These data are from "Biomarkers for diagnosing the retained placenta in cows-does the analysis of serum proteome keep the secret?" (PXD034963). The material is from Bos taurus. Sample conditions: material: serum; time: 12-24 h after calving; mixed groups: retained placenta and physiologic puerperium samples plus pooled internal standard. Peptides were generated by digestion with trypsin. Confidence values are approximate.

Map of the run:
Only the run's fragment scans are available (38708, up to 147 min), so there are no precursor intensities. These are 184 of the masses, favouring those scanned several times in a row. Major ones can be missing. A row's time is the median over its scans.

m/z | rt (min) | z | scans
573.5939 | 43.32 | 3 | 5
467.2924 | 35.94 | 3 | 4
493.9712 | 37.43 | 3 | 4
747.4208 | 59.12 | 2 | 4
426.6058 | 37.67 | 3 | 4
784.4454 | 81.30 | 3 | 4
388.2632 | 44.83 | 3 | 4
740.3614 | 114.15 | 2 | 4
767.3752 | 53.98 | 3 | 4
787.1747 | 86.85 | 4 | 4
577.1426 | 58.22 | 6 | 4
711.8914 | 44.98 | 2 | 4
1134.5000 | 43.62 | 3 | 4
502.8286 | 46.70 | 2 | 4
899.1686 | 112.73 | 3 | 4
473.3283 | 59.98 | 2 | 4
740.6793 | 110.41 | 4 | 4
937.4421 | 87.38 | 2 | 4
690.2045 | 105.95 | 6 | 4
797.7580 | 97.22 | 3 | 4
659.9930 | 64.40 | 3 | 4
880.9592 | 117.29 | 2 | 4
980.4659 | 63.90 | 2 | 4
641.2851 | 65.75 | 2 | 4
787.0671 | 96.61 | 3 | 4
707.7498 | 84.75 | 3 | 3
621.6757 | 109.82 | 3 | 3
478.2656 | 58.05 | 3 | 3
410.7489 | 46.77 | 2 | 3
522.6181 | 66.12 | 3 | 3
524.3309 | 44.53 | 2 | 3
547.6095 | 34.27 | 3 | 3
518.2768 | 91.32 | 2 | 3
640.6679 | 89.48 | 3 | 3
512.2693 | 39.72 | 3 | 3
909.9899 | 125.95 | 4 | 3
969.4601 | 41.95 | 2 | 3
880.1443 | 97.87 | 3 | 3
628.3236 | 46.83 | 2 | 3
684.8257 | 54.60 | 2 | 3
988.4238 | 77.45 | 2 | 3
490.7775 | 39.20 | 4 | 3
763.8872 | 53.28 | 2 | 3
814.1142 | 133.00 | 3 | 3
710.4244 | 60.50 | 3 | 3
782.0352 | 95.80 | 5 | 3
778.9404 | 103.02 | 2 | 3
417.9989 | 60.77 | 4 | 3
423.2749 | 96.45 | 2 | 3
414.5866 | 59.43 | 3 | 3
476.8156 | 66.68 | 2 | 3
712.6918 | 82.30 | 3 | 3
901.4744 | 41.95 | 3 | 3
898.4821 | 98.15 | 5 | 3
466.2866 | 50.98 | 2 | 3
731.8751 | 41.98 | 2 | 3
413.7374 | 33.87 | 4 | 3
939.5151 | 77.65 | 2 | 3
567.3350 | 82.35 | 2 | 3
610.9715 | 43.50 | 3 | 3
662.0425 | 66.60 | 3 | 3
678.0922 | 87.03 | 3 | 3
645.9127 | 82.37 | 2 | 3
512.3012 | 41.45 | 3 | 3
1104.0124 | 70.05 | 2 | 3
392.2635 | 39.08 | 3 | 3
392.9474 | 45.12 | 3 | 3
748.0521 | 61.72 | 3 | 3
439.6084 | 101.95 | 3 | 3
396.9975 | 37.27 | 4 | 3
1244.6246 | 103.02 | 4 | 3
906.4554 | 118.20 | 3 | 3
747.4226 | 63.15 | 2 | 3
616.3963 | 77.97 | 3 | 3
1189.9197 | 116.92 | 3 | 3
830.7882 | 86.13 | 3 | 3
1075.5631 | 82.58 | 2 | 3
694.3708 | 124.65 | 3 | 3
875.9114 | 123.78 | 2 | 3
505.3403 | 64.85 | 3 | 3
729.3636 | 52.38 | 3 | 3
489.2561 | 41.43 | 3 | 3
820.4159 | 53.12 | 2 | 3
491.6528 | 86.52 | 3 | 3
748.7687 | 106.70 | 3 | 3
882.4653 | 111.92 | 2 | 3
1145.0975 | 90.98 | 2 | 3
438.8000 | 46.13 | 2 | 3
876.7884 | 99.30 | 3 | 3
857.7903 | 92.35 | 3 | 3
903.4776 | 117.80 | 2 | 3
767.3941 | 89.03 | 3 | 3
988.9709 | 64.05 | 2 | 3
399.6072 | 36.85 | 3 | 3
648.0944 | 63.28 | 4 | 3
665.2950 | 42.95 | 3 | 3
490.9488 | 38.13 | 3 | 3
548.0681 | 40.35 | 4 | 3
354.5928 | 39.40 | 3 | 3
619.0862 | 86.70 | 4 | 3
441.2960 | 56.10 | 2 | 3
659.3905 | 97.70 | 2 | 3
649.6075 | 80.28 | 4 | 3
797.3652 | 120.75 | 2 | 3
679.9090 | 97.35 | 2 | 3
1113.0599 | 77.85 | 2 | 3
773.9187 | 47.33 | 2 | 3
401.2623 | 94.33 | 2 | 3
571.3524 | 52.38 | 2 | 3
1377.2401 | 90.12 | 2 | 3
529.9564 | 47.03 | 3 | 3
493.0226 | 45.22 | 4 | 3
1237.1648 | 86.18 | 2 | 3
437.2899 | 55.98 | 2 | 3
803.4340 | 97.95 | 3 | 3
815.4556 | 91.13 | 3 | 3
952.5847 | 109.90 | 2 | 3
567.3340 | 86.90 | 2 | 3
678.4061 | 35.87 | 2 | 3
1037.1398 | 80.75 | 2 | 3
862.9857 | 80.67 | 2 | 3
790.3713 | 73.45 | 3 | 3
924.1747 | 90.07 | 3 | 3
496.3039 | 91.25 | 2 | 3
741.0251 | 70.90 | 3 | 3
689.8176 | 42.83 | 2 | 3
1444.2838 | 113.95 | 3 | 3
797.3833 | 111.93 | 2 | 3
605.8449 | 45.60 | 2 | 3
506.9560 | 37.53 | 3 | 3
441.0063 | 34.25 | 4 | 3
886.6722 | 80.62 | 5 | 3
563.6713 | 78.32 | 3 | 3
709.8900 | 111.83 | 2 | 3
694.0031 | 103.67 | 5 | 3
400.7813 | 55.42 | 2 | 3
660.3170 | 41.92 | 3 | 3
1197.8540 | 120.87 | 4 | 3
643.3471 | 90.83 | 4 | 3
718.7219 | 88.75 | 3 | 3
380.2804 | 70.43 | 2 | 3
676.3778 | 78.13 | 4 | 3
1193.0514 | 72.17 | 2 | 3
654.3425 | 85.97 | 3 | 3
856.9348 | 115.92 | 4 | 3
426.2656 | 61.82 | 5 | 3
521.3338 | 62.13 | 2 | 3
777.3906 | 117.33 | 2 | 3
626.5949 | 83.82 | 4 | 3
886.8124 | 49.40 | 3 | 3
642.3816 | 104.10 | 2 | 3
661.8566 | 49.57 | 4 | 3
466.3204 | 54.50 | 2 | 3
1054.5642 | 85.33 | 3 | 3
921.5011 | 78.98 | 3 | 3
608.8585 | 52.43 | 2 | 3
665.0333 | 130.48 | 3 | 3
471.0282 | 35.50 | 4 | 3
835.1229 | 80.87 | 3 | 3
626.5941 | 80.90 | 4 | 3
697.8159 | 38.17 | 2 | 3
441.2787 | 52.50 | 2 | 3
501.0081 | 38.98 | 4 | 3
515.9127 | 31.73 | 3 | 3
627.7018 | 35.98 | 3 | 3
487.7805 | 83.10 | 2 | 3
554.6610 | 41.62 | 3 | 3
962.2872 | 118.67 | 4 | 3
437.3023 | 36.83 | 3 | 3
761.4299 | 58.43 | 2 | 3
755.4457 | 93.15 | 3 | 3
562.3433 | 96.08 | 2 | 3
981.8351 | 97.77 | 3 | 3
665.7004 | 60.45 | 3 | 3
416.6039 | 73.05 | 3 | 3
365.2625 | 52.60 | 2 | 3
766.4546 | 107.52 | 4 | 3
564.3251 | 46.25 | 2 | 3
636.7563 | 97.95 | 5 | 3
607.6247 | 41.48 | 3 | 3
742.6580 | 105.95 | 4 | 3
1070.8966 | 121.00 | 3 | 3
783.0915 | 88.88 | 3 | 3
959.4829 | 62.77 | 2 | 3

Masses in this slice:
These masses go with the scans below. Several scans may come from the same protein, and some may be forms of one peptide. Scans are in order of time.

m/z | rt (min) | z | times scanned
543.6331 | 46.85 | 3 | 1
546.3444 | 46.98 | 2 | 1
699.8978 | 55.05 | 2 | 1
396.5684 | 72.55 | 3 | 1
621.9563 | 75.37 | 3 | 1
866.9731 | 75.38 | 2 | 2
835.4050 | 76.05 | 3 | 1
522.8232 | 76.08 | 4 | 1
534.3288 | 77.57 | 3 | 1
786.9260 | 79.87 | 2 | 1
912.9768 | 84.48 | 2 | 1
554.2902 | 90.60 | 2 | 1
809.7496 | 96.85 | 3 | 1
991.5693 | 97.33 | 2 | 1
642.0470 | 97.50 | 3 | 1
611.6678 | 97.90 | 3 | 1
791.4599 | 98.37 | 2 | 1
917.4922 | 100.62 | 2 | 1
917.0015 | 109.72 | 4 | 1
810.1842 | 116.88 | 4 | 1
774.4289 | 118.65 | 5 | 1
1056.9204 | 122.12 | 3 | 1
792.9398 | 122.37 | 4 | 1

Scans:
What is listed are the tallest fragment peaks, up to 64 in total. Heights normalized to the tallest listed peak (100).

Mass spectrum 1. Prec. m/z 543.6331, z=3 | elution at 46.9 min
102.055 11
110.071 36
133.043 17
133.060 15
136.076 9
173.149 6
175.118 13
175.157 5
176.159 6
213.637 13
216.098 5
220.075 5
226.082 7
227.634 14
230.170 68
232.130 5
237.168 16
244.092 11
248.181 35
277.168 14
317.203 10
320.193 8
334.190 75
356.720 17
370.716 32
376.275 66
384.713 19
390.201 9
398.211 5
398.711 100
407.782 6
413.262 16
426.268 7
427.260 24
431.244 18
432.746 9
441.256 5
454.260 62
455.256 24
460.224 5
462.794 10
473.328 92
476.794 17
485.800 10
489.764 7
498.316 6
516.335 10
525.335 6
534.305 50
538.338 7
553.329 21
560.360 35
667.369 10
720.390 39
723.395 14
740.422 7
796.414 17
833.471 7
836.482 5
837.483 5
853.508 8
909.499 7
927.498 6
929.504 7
Peak labels: {"immonium E": 102.06, "immonium H": 110.07, "immonium C(cam)": 133.04, "internal NE-CO": 216.10, "internal NE-H2O": 226.08, "b2++": 227.63, "cleaved tag": 230.17, "y2++": 237.17, "internal NE": 244.09, "b3++": 277.17, "b1": 317.20, "b4++": 334.19, "y1": 376.28, "b5-NH3++": 390.20, "b5++": 398.71, "a2": 426.27, "b2": 454.26, "b6++": 455.26, "y2": 473.33, "a3": 525.34, "b3": 553.33, "y3": 560.36, "b4": 667.37, "y4": 720.39, "b5": 796.41, "y5": 833.47, "b6": 909.50}
Putative IDs:
1) [+229.1629]-SHVNELC[+57.0215]SPK[+229.1629], probability 0.99
Source protein: Complement C4 (C4, P01030)

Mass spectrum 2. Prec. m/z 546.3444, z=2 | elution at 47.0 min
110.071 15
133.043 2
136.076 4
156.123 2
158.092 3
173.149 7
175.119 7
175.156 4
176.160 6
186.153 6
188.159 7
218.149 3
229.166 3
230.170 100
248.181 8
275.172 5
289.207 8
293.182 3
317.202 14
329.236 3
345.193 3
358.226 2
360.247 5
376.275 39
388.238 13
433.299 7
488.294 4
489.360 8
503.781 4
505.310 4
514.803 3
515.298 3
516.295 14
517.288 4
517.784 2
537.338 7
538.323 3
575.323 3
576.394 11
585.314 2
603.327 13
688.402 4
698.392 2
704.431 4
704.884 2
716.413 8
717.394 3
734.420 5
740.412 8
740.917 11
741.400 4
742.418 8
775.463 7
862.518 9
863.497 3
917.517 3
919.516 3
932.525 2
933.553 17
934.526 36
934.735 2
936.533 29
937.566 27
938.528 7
Peak labels: {"cleaved tag": 230.17, "a1": 289.21, "b1": 317.20, "a2": 360.25, "y1": 376.28, "b2": 388.24, "y2": 489.36, "b4": 516.30, "parent-H2O++": 537.34, "y3": 576.39, "b5-H2O": 585.31, "b5": 603.33, "b6": 716.41}
Putative IDs:
1) [+229.1629]-SAAGSLK[+229.1629], probability 0.95
Source protein: Niban apoptosis regulator 1 (NIBAN1, F1N2F1)

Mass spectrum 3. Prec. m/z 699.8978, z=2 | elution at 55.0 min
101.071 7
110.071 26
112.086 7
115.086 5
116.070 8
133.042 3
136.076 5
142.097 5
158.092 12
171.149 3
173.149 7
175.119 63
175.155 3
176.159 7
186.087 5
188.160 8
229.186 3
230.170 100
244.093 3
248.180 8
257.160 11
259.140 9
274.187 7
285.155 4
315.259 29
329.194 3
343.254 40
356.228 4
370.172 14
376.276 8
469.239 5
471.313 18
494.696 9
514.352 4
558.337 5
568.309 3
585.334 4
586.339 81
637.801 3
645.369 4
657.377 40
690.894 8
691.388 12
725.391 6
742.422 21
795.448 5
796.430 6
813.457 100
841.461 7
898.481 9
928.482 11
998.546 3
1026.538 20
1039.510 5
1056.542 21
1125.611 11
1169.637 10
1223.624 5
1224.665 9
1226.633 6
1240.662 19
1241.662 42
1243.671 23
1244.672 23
Peak labels: {"immonium Q": 101.07, "immonium R-NH3": 112.09, "y1-NH3": 158.09, "y1": 175.12, "internal GQ": 186.09, "cleaved tag": 230.17, "internal QD": 244.09, "y2-NH3": 257.16, "y2": 274.19, "internal GQV": 285.16, "a1": 315.26, "b1": 343.25, "y3-NH3": 356.23, "internal PSGQ": 370.17, "internal PSGQV": 469.24, "b2": 471.31, "y5": 558.34, "internal PSGQVV": 568.31, "b3": 586.34, "y6": 645.37, "b4": 657.38, "parent-H2O++": 690.89, "parent-NH3++": 691.39, "y7-NH3": 725.39, "y7": 742.42, "y8-H2O": 795.45, "y8-NH3": 796.43, "y8": 813.46, "b6": 841.46, "b7": 898.48, "y9": 928.48, "a8": 998.55, "b8": 1026.54, "y10-NH3": 1039.51, "y10": 1056.54, "b9": 1125.61}
Putative IDs:
1) [+229.1629]-LQDAPSGQVVR, probability 0.99
Source protein: Complement C4 (C4, P01030)

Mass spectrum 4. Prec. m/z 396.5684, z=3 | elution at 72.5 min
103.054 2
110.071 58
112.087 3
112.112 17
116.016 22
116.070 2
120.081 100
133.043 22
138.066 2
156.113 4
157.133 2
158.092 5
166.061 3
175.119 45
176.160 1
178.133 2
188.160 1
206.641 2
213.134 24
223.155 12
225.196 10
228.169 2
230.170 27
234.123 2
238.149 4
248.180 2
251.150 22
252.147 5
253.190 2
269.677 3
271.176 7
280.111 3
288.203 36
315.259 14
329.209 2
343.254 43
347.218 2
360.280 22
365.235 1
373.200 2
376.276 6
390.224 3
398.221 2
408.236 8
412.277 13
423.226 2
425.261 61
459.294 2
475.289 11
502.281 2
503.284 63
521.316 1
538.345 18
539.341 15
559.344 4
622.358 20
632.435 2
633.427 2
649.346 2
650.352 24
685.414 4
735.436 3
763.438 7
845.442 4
Peak labels: {"immonium H": 110.07, "immonium R-NH3": 112.09, "immonium F": 120.08, "immonium C(cam)": 133.04, "y1-NH3": 158.09, "y1": 175.12, "y3++": 213.13, "internal LH-CO": 223.16, "cleaved tag": 230.17, "internal LH": 251.15, "y4++": 269.68, "y2-NH3": 271.18, "y2": 288.20, "a1": 315.26, "b1": 343.25, "internal FLH": 398.22, "y3-NH3": 408.24, "y6++": 423.23, "y3": 425.26, "a2": 475.29, "b2": 503.28, "y4-NH3": 521.32, "y4": 538.35, "a3": 622.36, "b3": 650.35, "y5": 685.41, "b4": 763.44, "y6": 845.44}
Putative IDs:
1) [+229.1629]-IC[+57.0215]FLHLR, probability 0.99
Source protein: Complement C4 (C4, P01030)

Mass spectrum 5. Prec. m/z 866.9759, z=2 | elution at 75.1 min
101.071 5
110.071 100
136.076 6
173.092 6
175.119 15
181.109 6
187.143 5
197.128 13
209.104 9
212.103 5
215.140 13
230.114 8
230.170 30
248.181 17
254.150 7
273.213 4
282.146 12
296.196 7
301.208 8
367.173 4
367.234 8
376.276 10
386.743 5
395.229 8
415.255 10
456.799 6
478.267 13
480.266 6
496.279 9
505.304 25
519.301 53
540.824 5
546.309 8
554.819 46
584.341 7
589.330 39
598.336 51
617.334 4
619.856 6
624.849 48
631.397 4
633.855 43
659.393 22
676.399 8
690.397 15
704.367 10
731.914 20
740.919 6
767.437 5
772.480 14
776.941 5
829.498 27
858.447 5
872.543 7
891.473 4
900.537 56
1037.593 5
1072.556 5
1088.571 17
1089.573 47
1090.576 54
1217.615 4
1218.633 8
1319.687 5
Peak labels: {"immonium H": 110.07, "immonium Y": 136.08, "internal TA": 173.09, "internal AH-CO": 181.11, "internal IT-CO": 187.14, "internal IT-H2O": 197.13, "internal AH": 209.10, "internal ASA-H2O": 212.10, "internal IT": 215.14, "internal ASA": 230.11, "cleaved tag": 230.17, "a1": 273.21, "b1": 301.21, "internal AHAS": 367.17, "b9++": 519.30, "b4": 546.31, "b10++": 554.82, "b11-H2O++": 589.33, "b11++": 598.34, "b12-H2O++": 624.85, "a5": 631.40, "b12++": 633.86, "b5": 659.39, "b13++": 690.40, "b14-H2O++": 731.91, "b14++": 740.92, "b15-H2O++": 767.44, "b6": 772.48, "b7": 829.50, "a8": 872.54, "b8": 900.54, "b9": 1037.59}
Putative IDs:
1) [+229.1629]-ATSGLLGAHASAITAY, probability 0.99
Source protein: a variant or close relative of Complement C4 (C4, P01030)

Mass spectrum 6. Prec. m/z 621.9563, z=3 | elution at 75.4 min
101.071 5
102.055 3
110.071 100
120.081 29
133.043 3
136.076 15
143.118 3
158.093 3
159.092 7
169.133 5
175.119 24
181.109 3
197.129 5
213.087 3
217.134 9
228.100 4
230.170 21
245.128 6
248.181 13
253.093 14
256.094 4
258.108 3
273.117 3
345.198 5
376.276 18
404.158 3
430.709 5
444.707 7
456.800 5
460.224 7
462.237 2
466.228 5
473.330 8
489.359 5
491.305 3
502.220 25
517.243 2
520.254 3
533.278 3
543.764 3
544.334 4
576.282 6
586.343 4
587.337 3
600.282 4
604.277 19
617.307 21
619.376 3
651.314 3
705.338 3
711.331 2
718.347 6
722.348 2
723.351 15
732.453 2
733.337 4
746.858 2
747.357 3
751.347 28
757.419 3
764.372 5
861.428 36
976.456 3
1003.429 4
Peak labels: {"immonium H": 110.07, "immonium F": 120.08, "y1-NH3": 158.09, "internal PV-CO": 169.13, "y1": 175.12, "internal PV": 197.13, "internal DP": 213.09, "internal PF-CO": 217.13, "cleaved tag": 230.17, "internal PF": 245.13, "internal HD": 253.09, "y2-NH3": 273.12, "b1": 345.20, "y3-NH3": 404.16, "b6++": 444.71, "b2": 460.22, "b7++": 502.22, "b3": 517.24, "y4": 520.25, "a4": 576.28, "y5-NH3": 600.28, "b4": 604.28, "y5": 617.31, "a5": 723.35, "b5-H2O": 733.34, "b5": 751.35, "y6": 764.37, "y7": 861.43, "y8": 976.46, "b7": 1003.43}
Putative IDs:
1) [+229.1629]-DDGSFHDPFPVMDR, probability 0.99
Source protein: a variant or close relative of Complement C4 (C4, P01030)

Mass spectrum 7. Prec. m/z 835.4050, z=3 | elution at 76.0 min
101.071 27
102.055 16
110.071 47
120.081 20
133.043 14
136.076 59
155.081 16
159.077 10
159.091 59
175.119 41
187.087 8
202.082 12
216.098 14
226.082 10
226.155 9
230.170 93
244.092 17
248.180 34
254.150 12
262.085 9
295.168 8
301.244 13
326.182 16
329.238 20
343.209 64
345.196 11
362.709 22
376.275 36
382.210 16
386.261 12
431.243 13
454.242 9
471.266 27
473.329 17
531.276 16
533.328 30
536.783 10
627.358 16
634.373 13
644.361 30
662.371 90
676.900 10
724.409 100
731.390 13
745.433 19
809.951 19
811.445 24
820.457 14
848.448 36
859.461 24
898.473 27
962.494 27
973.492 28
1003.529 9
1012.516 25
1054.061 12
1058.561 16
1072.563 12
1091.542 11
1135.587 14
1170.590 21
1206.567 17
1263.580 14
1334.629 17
Peak labels: {"immonium Q": 101.07, "immonium E": 102.06, "immonium F": 120.08, "internal PG": 155.08, "internal GT": 159.08, "immonium W": 159.09, "y1": 175.12, "internal NS": 202.08, "internal TN": 216.10, "internal NE-H2O": 226.08, "cleaved tag": 230.17, "internal NE": 244.09, "internal PGV": 254.15, "a1": 301.24, "y3-NH3": 326.18, "b1": 329.24, "y3": 343.21, "y7++": 362.71, "internal PGVQ": 382.21, "b2": 386.26, "y4-NH3": 454.24, "y4": 471.27, "b3": 533.33, "y6": 627.36, "a4": 634.37, "b4-H2O": 644.36, "b4": 662.37, "y7": 724.41, "y8": 811.45, "a5": 820.46, "b5": 848.45, "y9": 898.47, "b6": 962.49, "y10": 1012.52, "b7": 1091.54, "y12": 1170.59, "b8": 1206.57, "b9": 1263.58, "b10": 1334.63}
Putative IDs:
1) [+229.1629]-VGFEWNEDGAGTNSSPGVQPAR, probability 0.99
Source protein: Pigment epithelium-derived factor (SERPINF1, Q95121)

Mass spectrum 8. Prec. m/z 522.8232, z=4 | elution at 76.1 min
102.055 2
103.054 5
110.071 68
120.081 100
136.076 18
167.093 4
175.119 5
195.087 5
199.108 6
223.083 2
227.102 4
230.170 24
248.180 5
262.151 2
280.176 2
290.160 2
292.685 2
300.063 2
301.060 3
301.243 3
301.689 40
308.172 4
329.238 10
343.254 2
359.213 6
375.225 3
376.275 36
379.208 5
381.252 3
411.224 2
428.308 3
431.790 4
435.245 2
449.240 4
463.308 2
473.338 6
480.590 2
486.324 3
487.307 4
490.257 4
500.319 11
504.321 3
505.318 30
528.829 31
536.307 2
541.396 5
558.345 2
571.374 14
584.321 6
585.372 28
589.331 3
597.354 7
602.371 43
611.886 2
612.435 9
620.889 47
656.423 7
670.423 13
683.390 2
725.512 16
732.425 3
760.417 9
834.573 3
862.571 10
Peak labels: {"immonium E": 102.06, "immonium H": 110.07, "immonium F": 120.08, "internal HG-CO": 167.09, "internal HG": 195.09, "internal PE-CO": 199.11, "internal PE": 227.10, "cleaved tag": 230.17, "y3-H2O++": 292.69, "a1": 301.24, "y3++": 301.69, "internal HGL": 308.17, "b1": 329.24, "y4++": 375.23, "y1": 376.28, "internal HGLA": 379.21, "b2": 428.31, "b6++": 431.79, "y2-H2O": 487.31, "b7++": 500.32, "y2": 505.32, "b8++": 528.83, "b3": 541.40, "b9++": 585.37, "y3": 602.37, "b10-H2O++": 611.89, "b10++": 620.89, "b11++": 670.42, "b5": 725.51, "a6": 834.57, "b6": 862.57}
Putative IDs:
1) [+229.1629]-VVIALHHGLAVFPEK[+229.1629], probability 0.99
Source protein: a variant or close relative of Complement C4 (C4, P01030)

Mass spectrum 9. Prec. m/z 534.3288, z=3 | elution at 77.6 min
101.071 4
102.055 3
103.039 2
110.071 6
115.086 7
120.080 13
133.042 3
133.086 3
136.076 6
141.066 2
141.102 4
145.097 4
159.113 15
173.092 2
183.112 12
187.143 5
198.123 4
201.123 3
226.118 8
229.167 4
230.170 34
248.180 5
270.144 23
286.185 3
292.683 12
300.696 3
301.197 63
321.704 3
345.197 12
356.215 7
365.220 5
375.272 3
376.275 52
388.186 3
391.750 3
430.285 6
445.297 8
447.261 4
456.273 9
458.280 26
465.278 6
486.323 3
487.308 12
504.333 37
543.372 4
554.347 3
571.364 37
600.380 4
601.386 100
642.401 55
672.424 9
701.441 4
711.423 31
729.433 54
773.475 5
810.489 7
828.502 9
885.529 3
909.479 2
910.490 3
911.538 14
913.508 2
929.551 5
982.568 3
Peak labels: {"immonium Q": 101.07, "internal TA-CO": 145.10, "internal TA": 173.09, "internal VT-H2O": 183.11, "internal PQ-CO": 198.12, "internal VT": 201.12, "internal PQ": 226.12, "cleaved tag": 230.17, "internal TAP": 270.14, "y3-NH3++": 292.68, "y3++": 301.20, "b1": 345.20, "y1": 376.28, "a2": 430.29, "b2": 458.28, "y2-H2O": 486.32, "y2-NH3": 487.31, "y2": 504.33, "a3": 543.37, "b3": 571.36, "y3": 601.39, "b4": 642.40, "y4": 672.42, "a5": 701.44, "b5-H2O": 711.42, "b5": 729.43, "y5": 773.48, "b6-H2O": 810.49, "b6": 828.50, "b7-H2O": 911.54, "b7": 929.55, "b8-H2O": 982.57}
Putative IDs:
1) [+229.1629]-DLLASVTAPQK[+229.1629], probability 0.99
Source protein: Pigment epithelium-derived factor (SERPINF1, Q95121)

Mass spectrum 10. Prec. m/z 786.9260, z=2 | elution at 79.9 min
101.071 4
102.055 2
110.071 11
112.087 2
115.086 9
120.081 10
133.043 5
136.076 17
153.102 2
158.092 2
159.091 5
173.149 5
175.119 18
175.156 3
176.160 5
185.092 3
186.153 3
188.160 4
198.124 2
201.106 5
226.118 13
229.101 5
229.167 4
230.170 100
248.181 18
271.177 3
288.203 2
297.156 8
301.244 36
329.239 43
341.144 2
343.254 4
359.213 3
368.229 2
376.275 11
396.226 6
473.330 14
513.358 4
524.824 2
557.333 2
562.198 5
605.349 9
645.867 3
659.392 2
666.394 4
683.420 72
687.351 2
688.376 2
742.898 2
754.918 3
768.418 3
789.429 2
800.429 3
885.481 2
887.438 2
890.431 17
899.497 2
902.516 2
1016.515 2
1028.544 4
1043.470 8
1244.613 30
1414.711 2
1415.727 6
Peak labels: {"immonium Q": 101.07, "immonium R-NH3": 112.09, "y1-NH3": 158.09, "y1": 175.12, "internal PQ-CO": 198.12, "internal PM-CO": 201.11, "internal PQ": 226.12, "internal PM": 229.10, "cleaved tag": 230.17, "y2-NH3": 271.18, "y2": 288.20, "internal PQA": 297.16, "a1": 301.24, "b1": 329.24, "internal DPQ": 341.14, "internal PQAV": 396.23, "b3": 557.33, "internal PMMSD": 562.20, "y6-NH3": 666.39, "y6": 683.42, "b4": 688.38, "y8": 885.48, "b6": 890.43, "y9": 1016.52, "y11": 1244.61}
Putative IDs:
1) [+229.1629]-VPMMSDPQAVLR, probability 0.99
Source protein: Pigment epithelium-derived factor (SERPINF1, Q95121)

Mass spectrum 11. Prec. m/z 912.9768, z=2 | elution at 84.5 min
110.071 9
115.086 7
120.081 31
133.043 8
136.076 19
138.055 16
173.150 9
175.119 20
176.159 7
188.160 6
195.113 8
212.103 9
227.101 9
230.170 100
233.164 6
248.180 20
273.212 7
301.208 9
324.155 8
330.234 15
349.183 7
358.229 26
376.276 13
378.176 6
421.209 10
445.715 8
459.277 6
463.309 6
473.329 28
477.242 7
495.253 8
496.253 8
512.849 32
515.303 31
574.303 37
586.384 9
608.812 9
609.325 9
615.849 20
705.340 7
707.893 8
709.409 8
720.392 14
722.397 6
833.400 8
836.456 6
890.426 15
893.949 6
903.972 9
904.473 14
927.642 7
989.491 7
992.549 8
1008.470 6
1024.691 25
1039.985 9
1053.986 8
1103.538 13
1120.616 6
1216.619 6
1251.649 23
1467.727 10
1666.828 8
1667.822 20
Peak labels: {"immonium F": 120.08, "y1": 175.12, "cleaved tag": 230.17, "a1": 330.23, "y3": 349.18, "b1": 358.23, "b2": 459.28, "y4": 496.25, "b3": 574.30, "y5": 609.33, "b4": 705.34, "b5": 833.40, "y7": 836.46, "b6": 890.43, "parent-H2O++": 903.97, "parent-NH3++": 904.47, "b7": 989.49, "y9": 992.55, "b8": 1103.54, "y10": 1120.62, "b9": 1216.62, "y11": 1251.65, "y13": 1467.73}
Putative IDs:
1) [+229.1629]-QTDMQGVNLLFSSR, probability 0.99
Source protein: Complement C4 (C4, P01030)

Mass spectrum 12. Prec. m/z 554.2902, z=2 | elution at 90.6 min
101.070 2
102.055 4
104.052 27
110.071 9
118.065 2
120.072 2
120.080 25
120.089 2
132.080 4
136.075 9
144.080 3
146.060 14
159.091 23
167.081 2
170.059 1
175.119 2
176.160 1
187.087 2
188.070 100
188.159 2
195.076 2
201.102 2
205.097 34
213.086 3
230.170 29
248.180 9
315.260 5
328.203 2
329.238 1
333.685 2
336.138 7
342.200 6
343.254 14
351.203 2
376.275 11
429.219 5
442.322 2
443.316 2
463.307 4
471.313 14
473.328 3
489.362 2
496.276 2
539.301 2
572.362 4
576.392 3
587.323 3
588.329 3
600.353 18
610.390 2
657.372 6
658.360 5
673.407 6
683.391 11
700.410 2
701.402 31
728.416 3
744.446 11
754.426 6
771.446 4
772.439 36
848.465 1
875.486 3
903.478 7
Peak labels: {"immonium Q": 101.07, "immonium E": 102.06, "immonium M": 104.05, "immonium W": 159.09, "y1-H2O": 187.09, "y1": 205.10, "cleaved tag": 230.17, "a1": 315.26, "y2": 336.14, "b1": 343.25, "a2": 443.32, "b2": 471.31, "a3": 572.36, "b3": 600.35, "a4": 673.41, "b4-H2O": 683.39, "b4": 701.40, "a5": 744.45, "b5-H2O": 754.43, "b5": 772.44, "a6": 875.49, "b6": 903.48}
Putative IDs:
1) [+229.1629]-LQETAMW, probability 0.99
Source protein: a variant or close relative of Complement C4 (C4, P01030)

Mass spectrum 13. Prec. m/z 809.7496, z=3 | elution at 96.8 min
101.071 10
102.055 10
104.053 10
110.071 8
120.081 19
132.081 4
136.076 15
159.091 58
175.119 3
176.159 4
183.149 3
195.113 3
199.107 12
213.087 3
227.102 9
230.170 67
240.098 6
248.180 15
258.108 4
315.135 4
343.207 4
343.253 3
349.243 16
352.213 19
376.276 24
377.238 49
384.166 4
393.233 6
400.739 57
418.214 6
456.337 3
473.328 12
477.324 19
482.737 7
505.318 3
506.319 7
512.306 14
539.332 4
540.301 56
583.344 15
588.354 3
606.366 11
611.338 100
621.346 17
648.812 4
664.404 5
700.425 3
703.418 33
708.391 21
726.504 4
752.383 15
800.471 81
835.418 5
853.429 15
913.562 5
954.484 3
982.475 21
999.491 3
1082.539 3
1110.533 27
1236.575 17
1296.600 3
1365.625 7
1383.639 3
Peak labels: {"immonium Q": 101.07, "immonium E": 102.06, "immonium M": 104.05, "immonium Y": 136.08, "immonium W": 159.09, "internal PP": 195.11, "internal PE-CO": 199.11, "internal PE": 227.10, "cleaved tag": 230.17, "internal EQ-H2O": 240.10, "internal EQ": 258.11, "y4-H2O++": 343.21, "y4++": 352.21, "y1": 376.28, "b1": 393.23, "y5++": 400.74, "y2": 477.32, "b2": 506.32, "y3-H2O": 588.35, "y3": 606.37, "b3": 621.35, "y4": 703.42, "b4": 752.38, "y5": 800.47, "b5-H2O": 835.42, "b5": 853.43, "y6": 913.56, "a6": 954.48, "b6": 982.48, "a7": 1082.54, "b7": 1110.53, "b8": 1296.60, "b9-H2O": 1365.63, "b9": 1383.64}
Putative IDs:
1) [+229.1629]-YLDMTEQWSMLPPETK[+229.1629], probability 0.99
Source protein: a variant or close relative of Complement C4 (C4, P01030)

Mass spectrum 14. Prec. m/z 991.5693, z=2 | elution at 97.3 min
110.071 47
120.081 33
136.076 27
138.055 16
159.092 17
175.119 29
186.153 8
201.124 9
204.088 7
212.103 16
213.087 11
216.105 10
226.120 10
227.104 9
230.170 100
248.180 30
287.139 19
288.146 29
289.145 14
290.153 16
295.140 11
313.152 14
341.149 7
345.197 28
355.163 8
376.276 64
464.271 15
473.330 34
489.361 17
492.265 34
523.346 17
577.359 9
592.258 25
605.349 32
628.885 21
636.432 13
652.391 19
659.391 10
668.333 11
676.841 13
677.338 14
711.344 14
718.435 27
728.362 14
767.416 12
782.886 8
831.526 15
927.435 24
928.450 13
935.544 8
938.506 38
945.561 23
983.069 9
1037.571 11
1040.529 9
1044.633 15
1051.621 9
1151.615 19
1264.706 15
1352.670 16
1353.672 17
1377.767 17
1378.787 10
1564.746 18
Peak labels: {"immonium F": 120.08, "y1": 175.12, "cleaved tag": 230.17, "b1": 345.20, "internal PQE": 355.16, "a2": 464.27, "b2": 492.27, "a3": 577.36, "b3": 605.35, "y6-NH3": 711.34, "b4": 718.44, "y6": 728.36, "b5": 831.53, "y8": 938.51, "b6": 945.56, "y9": 1037.57, "b7": 1044.63, "y10": 1151.62, "y11": 1264.71}
Putative IDs:
1) [+229.1629]-DFILLNVPIPQEQAR, probability 0.99
Source protein: a variant or close relative of Complement C4 (C4, P01030)

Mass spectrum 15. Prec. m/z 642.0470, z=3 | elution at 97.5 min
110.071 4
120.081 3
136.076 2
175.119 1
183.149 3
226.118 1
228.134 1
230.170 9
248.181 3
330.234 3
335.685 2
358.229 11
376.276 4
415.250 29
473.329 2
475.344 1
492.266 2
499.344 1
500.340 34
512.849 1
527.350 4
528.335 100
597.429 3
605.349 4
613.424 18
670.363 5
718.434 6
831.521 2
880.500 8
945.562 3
Peak labels: {"immonium F": 120.08, "y1": 175.12, "cleaved tag": 230.17, "y6++": 335.69, "b2": 492.27, "b3": 605.35, "y6": 670.36, "b4": 718.43, "b5": 831.52, "y8": 880.50, "b6": 945.56}
Putative IDs:
1) [+229.1629]-DFILLNVPIPQAQAR, probability 0.90
Source protein: Complement C4 (C4, P01030)

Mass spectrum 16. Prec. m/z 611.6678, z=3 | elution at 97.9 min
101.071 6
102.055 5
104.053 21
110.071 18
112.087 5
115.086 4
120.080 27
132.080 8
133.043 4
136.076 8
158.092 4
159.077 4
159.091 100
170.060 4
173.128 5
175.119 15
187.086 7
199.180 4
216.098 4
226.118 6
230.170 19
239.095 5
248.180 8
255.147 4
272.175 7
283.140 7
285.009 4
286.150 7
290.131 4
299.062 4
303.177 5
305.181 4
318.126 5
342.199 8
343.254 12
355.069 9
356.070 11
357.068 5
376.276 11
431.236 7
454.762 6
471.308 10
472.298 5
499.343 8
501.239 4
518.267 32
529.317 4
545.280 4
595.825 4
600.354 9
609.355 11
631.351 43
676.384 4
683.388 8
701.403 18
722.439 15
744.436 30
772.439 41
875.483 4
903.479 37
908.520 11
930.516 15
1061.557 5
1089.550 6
Against scan 12, this peptide measures about 725.42 Da heavier. The peaks in common include scan 12's b1, b2, b3, b4, b5 and b6. Shifted by that mass: that scan's y1 to 930.52 (y7 here), y2 to 1061.56 (y8 here).
Peak labels: {"immonium Q": 101.07, "immonium E": 102.06, "immonium M": 104.05, "immonium R-NH3": 112.09, "y1-NH3": 158.09, "immonium W": 159.09, "y1": 175.12, "internal SQ": 216.10, "cleaved tag": 230.17, "y2-NH3": 286.15, "internal MW-CO": 290.13, "y2": 303.18, "internal MW": 318.13, "b1": 343.25, "y3": 431.24, "b2": 471.31, "y4-NH3": 501.24, "y4": 518.27, "b3": 600.35, "y5": 631.35, "b4-H2O": 683.39, "b4": 701.40, "y6": 744.44, "b5": 772.44, "a6": 875.48, "b6": 903.48, "y7": 930.52, "y8": 1061.56, "b7": 1089.55}
Putative IDs:
1) [+229.1629]-LQETAMWLLSQQR, probability 0.99
Source protein: a variant or close relative of Complement C4 (C4, P01030)

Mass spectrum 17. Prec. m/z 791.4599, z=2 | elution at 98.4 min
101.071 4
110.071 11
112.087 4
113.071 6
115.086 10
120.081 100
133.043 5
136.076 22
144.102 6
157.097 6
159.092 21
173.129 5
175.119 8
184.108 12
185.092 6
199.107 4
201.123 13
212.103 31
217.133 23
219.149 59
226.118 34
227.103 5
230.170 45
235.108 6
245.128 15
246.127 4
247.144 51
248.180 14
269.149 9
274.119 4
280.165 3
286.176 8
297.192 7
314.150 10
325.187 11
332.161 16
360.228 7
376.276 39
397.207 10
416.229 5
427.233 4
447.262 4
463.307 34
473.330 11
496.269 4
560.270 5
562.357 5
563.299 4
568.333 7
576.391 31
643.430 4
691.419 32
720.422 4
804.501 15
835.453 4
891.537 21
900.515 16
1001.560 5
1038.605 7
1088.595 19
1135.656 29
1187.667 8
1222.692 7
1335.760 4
Peak labels: {"immonium F": 120.08, "internal SP-CO": 157.10, "internal LS-CO": 173.13, "internal SP": 185.09, "internal LS": 201.12, "internal PF-CO": 217.13, "a2": 219.15, "cleaved tag": 230.17, "internal FS": 235.11, "internal PF": 245.13, "b2": 247.14, "internal SPF-H2O": 314.15, "internal SPF": 332.16, "b3": 360.23, "y1": 376.28, "b4": 447.26, "y2": 463.31, "internal PFSLD": 560.27, "y8++": 568.33, "y3": 576.39, "y4": 691.42, "y5": 804.50, "y6": 891.54, "y7": 1038.61, "y8": 1135.66, "y9": 1222.69, "y10": 1335.76}
Putative IDs:
1) FVLSPFSLDLSK[+229.1629], probability 0.99
Source protein: a variant or close relative of Complement C4 (C4, P01030)

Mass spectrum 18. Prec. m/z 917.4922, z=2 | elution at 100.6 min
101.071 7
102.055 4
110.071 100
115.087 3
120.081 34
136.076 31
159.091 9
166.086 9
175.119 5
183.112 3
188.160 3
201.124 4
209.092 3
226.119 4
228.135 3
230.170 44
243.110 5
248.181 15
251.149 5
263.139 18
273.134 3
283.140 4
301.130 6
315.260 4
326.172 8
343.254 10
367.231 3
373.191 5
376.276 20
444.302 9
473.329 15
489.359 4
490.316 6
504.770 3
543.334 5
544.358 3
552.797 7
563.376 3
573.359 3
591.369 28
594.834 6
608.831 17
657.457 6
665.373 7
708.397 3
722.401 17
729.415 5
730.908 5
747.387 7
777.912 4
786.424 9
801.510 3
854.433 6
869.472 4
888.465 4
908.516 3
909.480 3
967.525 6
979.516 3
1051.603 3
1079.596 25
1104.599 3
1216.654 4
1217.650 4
Peak labels: {"immonium Q": 101.07, "immonium H": 110.07, "immonium F": 120.08, "immonium Y": 136.08, "y1": 166.09, "internal QP": 226.12, "internal LN": 228.14, "cleaved tag": 230.17, "internal NQ": 243.11, "internal HL": 251.15, "y2": 263.14, "internal YH-CO": 273.13, "internal YH": 301.13, "a1": 315.26, "internal PLD": 326.17, "b1": 343.25, "b2": 444.30, "a3": 563.38, "b3-H2O": 573.36, "b3": 591.37, "b8++": 608.83, "b9++": 665.37, "b10++": 722.40, "b11-NH3++": 777.91, "b11++": 786.42, "b5": 801.51, "a7": 1051.60, "b7": 1079.60, "b8": 1216.65, "b8 isotope": 1217.65}
Putative IDs:
1) [+229.1629]-LTFPLDYHLNQPF, probability 0.99
Source protein: Pigment epithelium-derived factor (SERPINF1, Q95121)

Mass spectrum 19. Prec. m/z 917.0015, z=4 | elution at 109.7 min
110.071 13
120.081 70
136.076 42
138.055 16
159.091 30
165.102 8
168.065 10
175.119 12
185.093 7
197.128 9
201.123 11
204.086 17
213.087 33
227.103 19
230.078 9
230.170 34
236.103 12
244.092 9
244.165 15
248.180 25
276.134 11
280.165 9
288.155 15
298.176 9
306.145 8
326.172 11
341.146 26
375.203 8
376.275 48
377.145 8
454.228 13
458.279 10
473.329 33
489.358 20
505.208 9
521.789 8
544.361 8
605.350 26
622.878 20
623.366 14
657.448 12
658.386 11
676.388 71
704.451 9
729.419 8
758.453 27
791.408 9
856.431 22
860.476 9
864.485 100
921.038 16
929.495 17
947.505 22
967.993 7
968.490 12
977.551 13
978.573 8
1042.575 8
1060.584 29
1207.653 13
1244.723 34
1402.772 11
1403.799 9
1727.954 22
Peak labels: {"immonium F": 120.08, "immonium W": 159.09, "y1": 175.12, "internal PS": 185.09, "internal SI": 201.12, "internal PD": 213.09, "internal DN": 230.08, "cleaved tag": 230.17, "internal QD": 244.09, "internal FQ": 276.13, "internal SSI": 288.16, "internal IPD": 326.17, "internal NFL": 375.20, "internal DNF": 377.15, "b2": 458.28, "b3": 605.35, "y9++": 622.88, "y10++": 658.39, "b4": 676.39, "y12++": 758.45, "b6": 860.48, "y14++": 864.49, "y15++": 921.04, "b7-H2O": 929.50, "b7": 947.51, "y16++": 977.55, "b8-H2O": 1042.58, "b8": 1060.58, "b9": 1207.65, "y9": 1244.72, "y14": 1727.95}
Putative IDs:
1) [+229.1629]-EVFAPSSIFQDNFLIPDISAPGTWK[+229.1629]ISAR, probability 0.99
Source protein: a variant or close relative of Complement C4 (C4, P01030)

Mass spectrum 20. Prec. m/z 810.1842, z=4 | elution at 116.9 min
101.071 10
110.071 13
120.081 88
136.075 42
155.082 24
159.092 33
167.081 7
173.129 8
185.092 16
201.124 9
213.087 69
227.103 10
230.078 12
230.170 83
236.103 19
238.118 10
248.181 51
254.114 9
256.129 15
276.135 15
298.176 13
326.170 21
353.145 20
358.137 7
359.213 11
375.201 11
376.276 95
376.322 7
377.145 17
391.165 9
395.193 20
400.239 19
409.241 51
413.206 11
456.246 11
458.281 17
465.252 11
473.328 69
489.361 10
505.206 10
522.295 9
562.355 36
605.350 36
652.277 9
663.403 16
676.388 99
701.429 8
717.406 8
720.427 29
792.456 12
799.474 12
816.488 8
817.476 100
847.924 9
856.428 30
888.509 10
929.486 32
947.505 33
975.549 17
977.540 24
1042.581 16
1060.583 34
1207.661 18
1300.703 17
Compared with scan 19, the neutral mass is about 427.27 Da lighter. The peaks in common include scan 19's b2, b3, b4, b7, b8 and b9. Moved by the same mass, divided by the ion's charge: that scan's y9++ to 409.24 (y5++ here), y14 to 1300.70 (y10 here).
Peak labels: {"immonium Q": 101.07, "immonium F": 120.08, "internal PG": 155.08, "immonium W": 159.09, "internal PS-H2O": 167.08, "internal SI-CO": 173.13, "internal PS": 185.09, "internal SI": 201.12, "internal PD": 213.09, "internal DN": 230.08, "cleaved tag": 230.17, "internal APS-H2O": 238.12, "internal APS": 256.13, "internal FQ": 276.14, "internal IPD": 326.17, "internal QDN": 358.14, "b1": 359.21, "internal NFL": 375.20, "y1": 376.28, "internal DNF": 377.15, "y5-H2O++": 400.24, "y5++": 409.24, "internal PDIS": 413.21, "b2": 458.28, "internal FQDN": 505.21, "y2": 562.36, "b3": 605.35, "y3": 663.40, "b4": 676.39, "y4": 720.43, "y5-H2O": 799.47, "y5": 817.48, "y6": 888.51, "b7-H2O": 929.49, "b7": 947.51, "y7": 975.55, "b8-H2O": 1042.58, "b8": 1060.58, "b9": 1207.66, "y10": 1300.70}
Putative IDs:
1) [+229.1629]-EVFAPSSIFQDNFLIPDISAPGTWK[+229.1629], probability 0.99
Source protein: a variant or close relative of Complement C4 (C4, P01030)

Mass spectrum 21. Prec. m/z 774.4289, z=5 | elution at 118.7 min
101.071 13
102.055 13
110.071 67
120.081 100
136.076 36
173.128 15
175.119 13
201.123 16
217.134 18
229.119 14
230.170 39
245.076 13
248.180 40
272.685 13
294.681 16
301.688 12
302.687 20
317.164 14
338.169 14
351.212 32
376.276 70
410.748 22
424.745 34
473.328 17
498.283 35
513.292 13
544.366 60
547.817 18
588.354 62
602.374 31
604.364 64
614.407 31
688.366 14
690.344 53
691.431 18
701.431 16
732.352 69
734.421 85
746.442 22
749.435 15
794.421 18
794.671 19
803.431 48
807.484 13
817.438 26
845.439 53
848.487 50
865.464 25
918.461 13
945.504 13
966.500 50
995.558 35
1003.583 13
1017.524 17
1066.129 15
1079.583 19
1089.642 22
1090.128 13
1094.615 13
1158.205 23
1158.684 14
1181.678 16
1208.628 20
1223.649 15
Peak labels: {"immonium Q": 101.07, "immonium E": 102.06, "immonium H": 110.07, "immonium F": 120.08, "cleaved tag": 230.17, "y3++": 301.69, "y1": 376.28, "y11+++": 498.28, "y3": 602.37, "b5": 690.34, "y4": 749.44, "b6": 803.43, "y8": 1089.64}
Putative IDs:
1) [+229.1629]-SMQGGLVGSDETVALTAFVVIALH[+15.9949]HGLAVFPEK[+229.1629], probability 0.30
2) [+229.1629]-SMQGGLVGSDETVALTAFVVIALHH[+15.9949]GLAVFPEK[+229.1629], probability 0.30
Source protein: a variant or close relative of Complement C4 (C4, P01030), if the peptide is right

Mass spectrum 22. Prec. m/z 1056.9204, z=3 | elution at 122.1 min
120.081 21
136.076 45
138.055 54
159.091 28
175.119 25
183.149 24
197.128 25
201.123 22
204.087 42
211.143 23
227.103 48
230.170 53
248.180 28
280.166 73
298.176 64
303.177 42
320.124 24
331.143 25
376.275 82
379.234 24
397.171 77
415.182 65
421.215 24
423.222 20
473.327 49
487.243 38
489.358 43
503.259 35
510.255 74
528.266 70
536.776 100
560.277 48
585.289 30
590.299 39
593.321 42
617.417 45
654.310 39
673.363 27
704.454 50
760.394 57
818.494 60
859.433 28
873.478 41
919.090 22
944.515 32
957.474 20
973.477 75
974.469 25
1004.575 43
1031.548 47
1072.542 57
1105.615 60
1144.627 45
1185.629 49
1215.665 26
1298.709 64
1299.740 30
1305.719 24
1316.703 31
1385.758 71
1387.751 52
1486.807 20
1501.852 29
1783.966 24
Peak labels: {"y1": 175.12, "cleaved tag": 230.17, "internal LSP-H2O": 280.17, "internal LSP": 298.18, "y2": 303.18, "internal ESPT": 415.18, "b3": 503.26, "y5": 560.28, "b4": 590.30, "y6": 673.36, "y7": 760.39, "b7": 859.43, "y8": 873.48, "y9": 944.52, "b8": 973.48, "y10": 1031.55, "b9": 1072.54, "y11": 1144.63, "b10": 1185.63, "y12": 1215.67, "b11": 1298.71, "y13": 1316.70, "b12": 1385.76, "y14": 1387.75, "y15": 1486.81}
Putative IDs:
1) [+229.1629]-SGESPTANVLLSPLSVATALSALSLGAEQR, probability 0.99
Source protein: Pigment epithelium-derived factor (SERPINF1, Q95121)

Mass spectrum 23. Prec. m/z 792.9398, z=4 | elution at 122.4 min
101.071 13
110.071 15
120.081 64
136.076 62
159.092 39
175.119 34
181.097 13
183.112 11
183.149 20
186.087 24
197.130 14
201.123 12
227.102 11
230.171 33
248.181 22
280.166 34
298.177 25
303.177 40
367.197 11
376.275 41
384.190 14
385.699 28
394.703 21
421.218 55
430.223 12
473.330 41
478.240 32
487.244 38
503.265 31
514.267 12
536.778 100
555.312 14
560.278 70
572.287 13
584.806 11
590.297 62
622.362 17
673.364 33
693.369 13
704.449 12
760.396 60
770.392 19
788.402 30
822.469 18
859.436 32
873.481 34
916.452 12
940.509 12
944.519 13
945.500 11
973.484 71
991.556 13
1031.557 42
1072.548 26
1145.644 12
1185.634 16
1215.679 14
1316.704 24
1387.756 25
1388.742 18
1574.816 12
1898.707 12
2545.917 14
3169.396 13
Same neutral mass as scan 22, in a different charge state and at about the same time. The peaks in common include scan 22's y6, y7, y8, y9, y10, y12, y13 and y14.
Peak labels: {"immonium Q": 101.07, "y1": 175.12, "internal LS-H2O": 183.11, "internal AN": 186.09, "internal LS": 201.12, "cleaved tag": 230.17, "internal LSP-H2O": 280.17, "internal LSP": 298.18, "y2": 303.18, "internal PTAN": 384.19, "b3": 503.27, "y5": 560.28, "b4-H2O": 572.29, "b4": 590.30, "y6": 673.36, "y7": 760.40, "b6-H2O": 770.39, "b6": 788.40, "b7": 859.44, "y8": 873.48, "y9": 944.52, "b8": 973.48, "y10": 1031.56, "b9": 1072.55, "b10": 1185.63, "y12": 1215.68, "y13": 1316.70, "y14": 1387.76}
Putative IDs:
1) [+229.1629]-SGESPTANVLLSPLSVATALSALSLGAEQR, probability 0.99
Source protein: Pigment epithelium-derived factor (SERPINF1, Q95121)

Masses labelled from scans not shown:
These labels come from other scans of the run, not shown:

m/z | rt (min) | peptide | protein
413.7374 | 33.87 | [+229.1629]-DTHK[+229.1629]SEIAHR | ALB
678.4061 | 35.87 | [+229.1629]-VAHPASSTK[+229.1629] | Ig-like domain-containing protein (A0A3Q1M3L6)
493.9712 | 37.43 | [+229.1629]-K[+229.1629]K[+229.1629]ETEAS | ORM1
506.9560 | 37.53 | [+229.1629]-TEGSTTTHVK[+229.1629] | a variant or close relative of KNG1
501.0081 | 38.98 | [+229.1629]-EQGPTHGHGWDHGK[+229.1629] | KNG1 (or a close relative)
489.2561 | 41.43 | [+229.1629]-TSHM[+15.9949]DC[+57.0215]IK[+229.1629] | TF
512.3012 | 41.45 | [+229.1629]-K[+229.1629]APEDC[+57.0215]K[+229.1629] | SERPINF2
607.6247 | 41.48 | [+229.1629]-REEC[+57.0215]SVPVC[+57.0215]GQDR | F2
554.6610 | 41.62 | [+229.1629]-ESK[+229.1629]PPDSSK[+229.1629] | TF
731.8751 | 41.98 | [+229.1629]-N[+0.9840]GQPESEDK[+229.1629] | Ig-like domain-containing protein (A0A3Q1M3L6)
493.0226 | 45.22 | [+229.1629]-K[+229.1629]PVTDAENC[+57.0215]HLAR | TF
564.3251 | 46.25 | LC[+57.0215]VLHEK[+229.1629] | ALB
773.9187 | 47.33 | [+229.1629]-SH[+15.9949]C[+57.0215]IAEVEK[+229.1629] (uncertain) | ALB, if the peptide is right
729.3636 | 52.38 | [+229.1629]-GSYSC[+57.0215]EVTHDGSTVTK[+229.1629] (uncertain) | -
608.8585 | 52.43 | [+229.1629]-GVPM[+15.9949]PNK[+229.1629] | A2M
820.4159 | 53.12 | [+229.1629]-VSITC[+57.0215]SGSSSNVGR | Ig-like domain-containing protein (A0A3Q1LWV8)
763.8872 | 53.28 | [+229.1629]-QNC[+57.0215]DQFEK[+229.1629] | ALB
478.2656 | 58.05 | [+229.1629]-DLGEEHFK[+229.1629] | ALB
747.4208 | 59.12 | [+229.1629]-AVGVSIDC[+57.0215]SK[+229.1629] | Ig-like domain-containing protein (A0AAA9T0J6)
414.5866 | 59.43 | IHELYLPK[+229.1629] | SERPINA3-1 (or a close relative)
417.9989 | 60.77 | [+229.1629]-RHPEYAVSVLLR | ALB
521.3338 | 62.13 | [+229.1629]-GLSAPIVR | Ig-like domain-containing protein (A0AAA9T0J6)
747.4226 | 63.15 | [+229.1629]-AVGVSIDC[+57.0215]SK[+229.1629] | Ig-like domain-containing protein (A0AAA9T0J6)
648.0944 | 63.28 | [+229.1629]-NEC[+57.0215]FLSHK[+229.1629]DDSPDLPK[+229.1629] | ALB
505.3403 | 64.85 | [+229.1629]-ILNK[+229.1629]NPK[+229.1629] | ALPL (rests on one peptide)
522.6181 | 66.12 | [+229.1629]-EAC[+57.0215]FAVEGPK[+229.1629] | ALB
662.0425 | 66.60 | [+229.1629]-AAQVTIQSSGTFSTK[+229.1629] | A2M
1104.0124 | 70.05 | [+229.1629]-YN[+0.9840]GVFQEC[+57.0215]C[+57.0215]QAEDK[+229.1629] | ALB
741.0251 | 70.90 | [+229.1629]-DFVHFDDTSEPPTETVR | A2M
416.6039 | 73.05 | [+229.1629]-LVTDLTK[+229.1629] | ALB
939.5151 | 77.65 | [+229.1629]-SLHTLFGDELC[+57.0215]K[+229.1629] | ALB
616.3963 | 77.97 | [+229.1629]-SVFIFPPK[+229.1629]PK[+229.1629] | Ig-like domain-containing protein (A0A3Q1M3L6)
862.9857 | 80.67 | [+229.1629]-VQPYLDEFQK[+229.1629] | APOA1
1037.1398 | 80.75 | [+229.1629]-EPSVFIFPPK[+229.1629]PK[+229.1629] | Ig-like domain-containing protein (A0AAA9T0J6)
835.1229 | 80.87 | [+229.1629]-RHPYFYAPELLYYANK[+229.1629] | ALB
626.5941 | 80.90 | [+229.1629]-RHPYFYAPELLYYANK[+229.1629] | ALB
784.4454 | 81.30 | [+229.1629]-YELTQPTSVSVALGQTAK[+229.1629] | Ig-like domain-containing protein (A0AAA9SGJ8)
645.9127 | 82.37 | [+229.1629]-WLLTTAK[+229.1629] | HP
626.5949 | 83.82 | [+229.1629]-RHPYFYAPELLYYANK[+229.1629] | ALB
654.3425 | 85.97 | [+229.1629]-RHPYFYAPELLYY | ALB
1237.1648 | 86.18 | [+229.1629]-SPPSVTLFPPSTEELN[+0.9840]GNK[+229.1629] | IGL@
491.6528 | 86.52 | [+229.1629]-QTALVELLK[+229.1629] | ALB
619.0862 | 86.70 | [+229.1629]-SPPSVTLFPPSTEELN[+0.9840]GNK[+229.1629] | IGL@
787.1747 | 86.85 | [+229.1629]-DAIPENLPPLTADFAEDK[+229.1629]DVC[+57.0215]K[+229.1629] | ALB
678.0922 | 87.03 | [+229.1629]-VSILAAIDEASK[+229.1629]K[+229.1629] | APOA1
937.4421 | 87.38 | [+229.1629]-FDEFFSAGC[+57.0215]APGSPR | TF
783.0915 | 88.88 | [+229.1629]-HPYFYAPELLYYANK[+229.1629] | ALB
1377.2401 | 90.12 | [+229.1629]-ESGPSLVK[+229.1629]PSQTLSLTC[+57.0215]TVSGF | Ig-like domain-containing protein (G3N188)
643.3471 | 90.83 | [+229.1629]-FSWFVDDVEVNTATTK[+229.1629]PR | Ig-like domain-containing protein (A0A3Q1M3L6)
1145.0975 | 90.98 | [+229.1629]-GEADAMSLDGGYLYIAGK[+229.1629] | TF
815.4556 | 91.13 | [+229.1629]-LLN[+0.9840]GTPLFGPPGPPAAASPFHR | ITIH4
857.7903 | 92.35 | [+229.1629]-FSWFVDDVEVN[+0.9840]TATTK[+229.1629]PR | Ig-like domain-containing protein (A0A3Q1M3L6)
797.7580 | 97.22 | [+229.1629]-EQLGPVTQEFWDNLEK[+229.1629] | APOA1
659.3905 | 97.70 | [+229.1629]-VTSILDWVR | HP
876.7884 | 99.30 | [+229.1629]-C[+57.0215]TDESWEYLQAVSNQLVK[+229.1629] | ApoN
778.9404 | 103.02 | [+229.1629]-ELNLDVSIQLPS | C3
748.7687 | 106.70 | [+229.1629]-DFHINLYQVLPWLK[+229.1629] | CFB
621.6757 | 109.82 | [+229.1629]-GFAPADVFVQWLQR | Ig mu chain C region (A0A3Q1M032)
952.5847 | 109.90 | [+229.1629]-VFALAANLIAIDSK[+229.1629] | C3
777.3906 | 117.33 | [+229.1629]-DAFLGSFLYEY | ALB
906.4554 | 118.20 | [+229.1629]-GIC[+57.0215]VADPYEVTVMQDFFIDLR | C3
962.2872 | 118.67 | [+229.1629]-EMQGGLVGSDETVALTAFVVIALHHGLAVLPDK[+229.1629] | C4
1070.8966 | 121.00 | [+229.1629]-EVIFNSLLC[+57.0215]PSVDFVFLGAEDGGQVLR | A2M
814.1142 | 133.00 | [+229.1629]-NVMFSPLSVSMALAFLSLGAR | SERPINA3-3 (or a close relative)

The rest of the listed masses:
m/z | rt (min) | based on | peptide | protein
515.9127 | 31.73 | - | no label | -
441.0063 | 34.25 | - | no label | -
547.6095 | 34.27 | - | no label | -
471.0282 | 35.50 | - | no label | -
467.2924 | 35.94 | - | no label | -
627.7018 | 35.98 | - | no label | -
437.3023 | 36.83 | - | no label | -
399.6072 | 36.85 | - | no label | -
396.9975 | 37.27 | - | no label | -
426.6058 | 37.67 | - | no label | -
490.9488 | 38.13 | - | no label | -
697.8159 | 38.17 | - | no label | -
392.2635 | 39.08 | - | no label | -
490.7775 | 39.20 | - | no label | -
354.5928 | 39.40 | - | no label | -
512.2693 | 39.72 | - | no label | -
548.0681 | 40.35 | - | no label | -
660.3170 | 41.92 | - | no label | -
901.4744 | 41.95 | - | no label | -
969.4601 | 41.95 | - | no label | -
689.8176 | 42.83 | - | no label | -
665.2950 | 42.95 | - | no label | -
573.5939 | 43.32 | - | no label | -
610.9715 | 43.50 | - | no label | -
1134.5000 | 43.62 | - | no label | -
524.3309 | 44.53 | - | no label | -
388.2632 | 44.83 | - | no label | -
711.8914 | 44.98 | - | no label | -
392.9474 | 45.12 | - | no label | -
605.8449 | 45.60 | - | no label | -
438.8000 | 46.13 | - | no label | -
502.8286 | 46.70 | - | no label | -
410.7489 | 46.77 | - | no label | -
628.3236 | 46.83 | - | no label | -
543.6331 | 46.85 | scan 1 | [+229.1629]-SHVNELC[+57.0215]SPK[+229.1629] | C4
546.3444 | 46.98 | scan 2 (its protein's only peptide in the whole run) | [+229.1629]-SAAGSLK[+229.1629] | NIBAN1 (rests on one peptide)
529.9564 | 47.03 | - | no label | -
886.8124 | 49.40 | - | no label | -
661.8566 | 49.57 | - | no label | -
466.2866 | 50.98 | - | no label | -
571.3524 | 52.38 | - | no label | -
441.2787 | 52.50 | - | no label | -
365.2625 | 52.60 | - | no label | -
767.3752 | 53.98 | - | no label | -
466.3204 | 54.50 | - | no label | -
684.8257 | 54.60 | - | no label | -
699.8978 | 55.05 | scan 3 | [+229.1629]-LQDAPSGQVVR | C4
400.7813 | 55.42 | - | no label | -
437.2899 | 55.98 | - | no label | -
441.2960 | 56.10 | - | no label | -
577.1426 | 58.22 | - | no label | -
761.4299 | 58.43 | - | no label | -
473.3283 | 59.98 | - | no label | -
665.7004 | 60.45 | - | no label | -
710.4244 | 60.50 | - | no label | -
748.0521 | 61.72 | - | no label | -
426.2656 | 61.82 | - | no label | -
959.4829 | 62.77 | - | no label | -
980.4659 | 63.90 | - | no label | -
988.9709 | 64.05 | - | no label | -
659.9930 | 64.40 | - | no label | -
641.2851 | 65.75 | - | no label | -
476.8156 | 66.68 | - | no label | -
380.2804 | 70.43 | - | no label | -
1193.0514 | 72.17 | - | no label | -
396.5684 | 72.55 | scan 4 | [+229.1629]-IC[+57.0215]FLHLR | C4
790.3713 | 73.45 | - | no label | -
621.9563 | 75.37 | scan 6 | [+229.1629]-DDGSFHDPFPVMDR | a variant or close relative of C4
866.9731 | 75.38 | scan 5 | [+229.1629]-ATSGLLGAHASAITAY | a variant or close relative of C4
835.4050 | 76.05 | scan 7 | [+229.1629]-VGFEWNEDGAGTNSSPGVQPAR | SERPINF1
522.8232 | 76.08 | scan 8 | [+229.1629]-VVIALHHGLAVFPEK[+229.1629] | a variant or close relative of C4
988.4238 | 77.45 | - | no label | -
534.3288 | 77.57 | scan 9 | [+229.1629]-DLLASVTAPQK[+229.1629] | SERPINF1
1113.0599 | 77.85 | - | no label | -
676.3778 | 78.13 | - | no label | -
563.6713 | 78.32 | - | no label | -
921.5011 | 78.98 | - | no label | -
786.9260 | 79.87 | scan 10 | [+229.1629]-VPMMSDPQAVLR | SERPINF1
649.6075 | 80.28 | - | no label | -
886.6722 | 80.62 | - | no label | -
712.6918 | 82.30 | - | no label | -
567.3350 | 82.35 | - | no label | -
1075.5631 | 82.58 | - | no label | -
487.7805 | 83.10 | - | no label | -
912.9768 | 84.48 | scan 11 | [+229.1629]-QTDMQGVNLLFSSR | C4
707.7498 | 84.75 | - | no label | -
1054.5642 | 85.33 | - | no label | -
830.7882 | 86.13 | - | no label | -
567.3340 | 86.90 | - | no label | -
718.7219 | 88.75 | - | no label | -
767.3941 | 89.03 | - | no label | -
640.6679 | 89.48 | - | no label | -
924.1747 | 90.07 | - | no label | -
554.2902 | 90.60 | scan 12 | [+229.1629]-LQETAMW | a variant or close relative of C4
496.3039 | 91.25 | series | probably a PEG-type polymer or detergent, one of a series 44.026 Da apart in neutral mass | -
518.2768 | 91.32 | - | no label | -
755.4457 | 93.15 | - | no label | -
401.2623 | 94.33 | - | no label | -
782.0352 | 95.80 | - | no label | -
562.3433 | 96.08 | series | probably a PEG-type polymer or detergent, one of a series 44.026 Da apart in neutral mass | -
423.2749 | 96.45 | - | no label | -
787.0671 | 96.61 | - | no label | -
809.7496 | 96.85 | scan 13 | [+229.1629]-YLDMTEQWSMLPPETK[+229.1629] | a variant or close relative of C4
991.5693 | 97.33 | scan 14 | [+229.1629]-DFILLNVPIPQEQAR | a variant or close relative of C4
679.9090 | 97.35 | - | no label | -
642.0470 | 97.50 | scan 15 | [+229.1629]-DFILLNVPIPQAQAR | C4
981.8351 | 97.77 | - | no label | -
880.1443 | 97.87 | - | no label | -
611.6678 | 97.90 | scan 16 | [+229.1629]-LQETAMWLLSQQR | a variant or close relative of C4
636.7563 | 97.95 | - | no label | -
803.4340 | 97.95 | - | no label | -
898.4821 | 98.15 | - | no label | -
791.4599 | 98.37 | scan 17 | FVLSPFSLDLSK[+229.1629] | a variant or close relative of C4
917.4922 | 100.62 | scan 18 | [+229.1629]-LTFPLDYHLNQPF | SERPINF1
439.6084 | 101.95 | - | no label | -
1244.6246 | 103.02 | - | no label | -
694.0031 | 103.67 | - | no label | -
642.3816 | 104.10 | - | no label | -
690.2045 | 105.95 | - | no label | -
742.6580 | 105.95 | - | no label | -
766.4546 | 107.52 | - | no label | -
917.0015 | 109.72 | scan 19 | [+229.1629]-EVFAPSSIFQDNFLIPDISAPGTWK[+229.1629]ISAR | a variant or close relative of C4
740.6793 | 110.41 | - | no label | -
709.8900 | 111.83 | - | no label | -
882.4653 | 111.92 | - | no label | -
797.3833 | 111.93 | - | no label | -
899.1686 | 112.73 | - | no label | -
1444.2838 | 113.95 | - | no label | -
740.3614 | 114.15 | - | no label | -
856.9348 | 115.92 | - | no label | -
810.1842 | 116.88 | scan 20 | [+229.1629]-EVFAPSSIFQDNFLIPDISAPGTWK[+229.1629] | a variant or close relative of C4
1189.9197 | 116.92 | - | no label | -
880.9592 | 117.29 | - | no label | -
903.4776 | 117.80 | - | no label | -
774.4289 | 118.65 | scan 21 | [+229.1629]-SMQGGLVGSDETVALTAFVVIALH[+15.9949]HGLAVFPEK[+229.1629] (only a guess) | a variant or close relative of C4, if the peptide is right
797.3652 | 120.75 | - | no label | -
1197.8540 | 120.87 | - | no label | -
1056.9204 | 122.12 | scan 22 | [+229.1629]-SGESPTANVLLSPLSVATALSALSLGAEQR | SERPINF1
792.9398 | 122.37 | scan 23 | [+229.1629]-SGESPTANVLLSPLSVATALSALSLGAEQR | SERPINF1
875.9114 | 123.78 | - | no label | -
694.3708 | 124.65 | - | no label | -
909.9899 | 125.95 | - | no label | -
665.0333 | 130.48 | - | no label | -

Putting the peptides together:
- Scans 1, 3, 4, 5, 6, 8, 11, 12, 13, 14, 15, 16, 17, 19 and 20: 15 peptides of Complement C4 (C4, P01030) or of its close relatives. Scan 21 may belong here too.
- Scans 7, 9, 10, 18, 22 and 23: 5 peptides of Pigment epithelium-derived factor (SERPINF1, Q95121). These scans cover residues 68-97, 122-132, 239-250 and 358-392 of its 416 residues.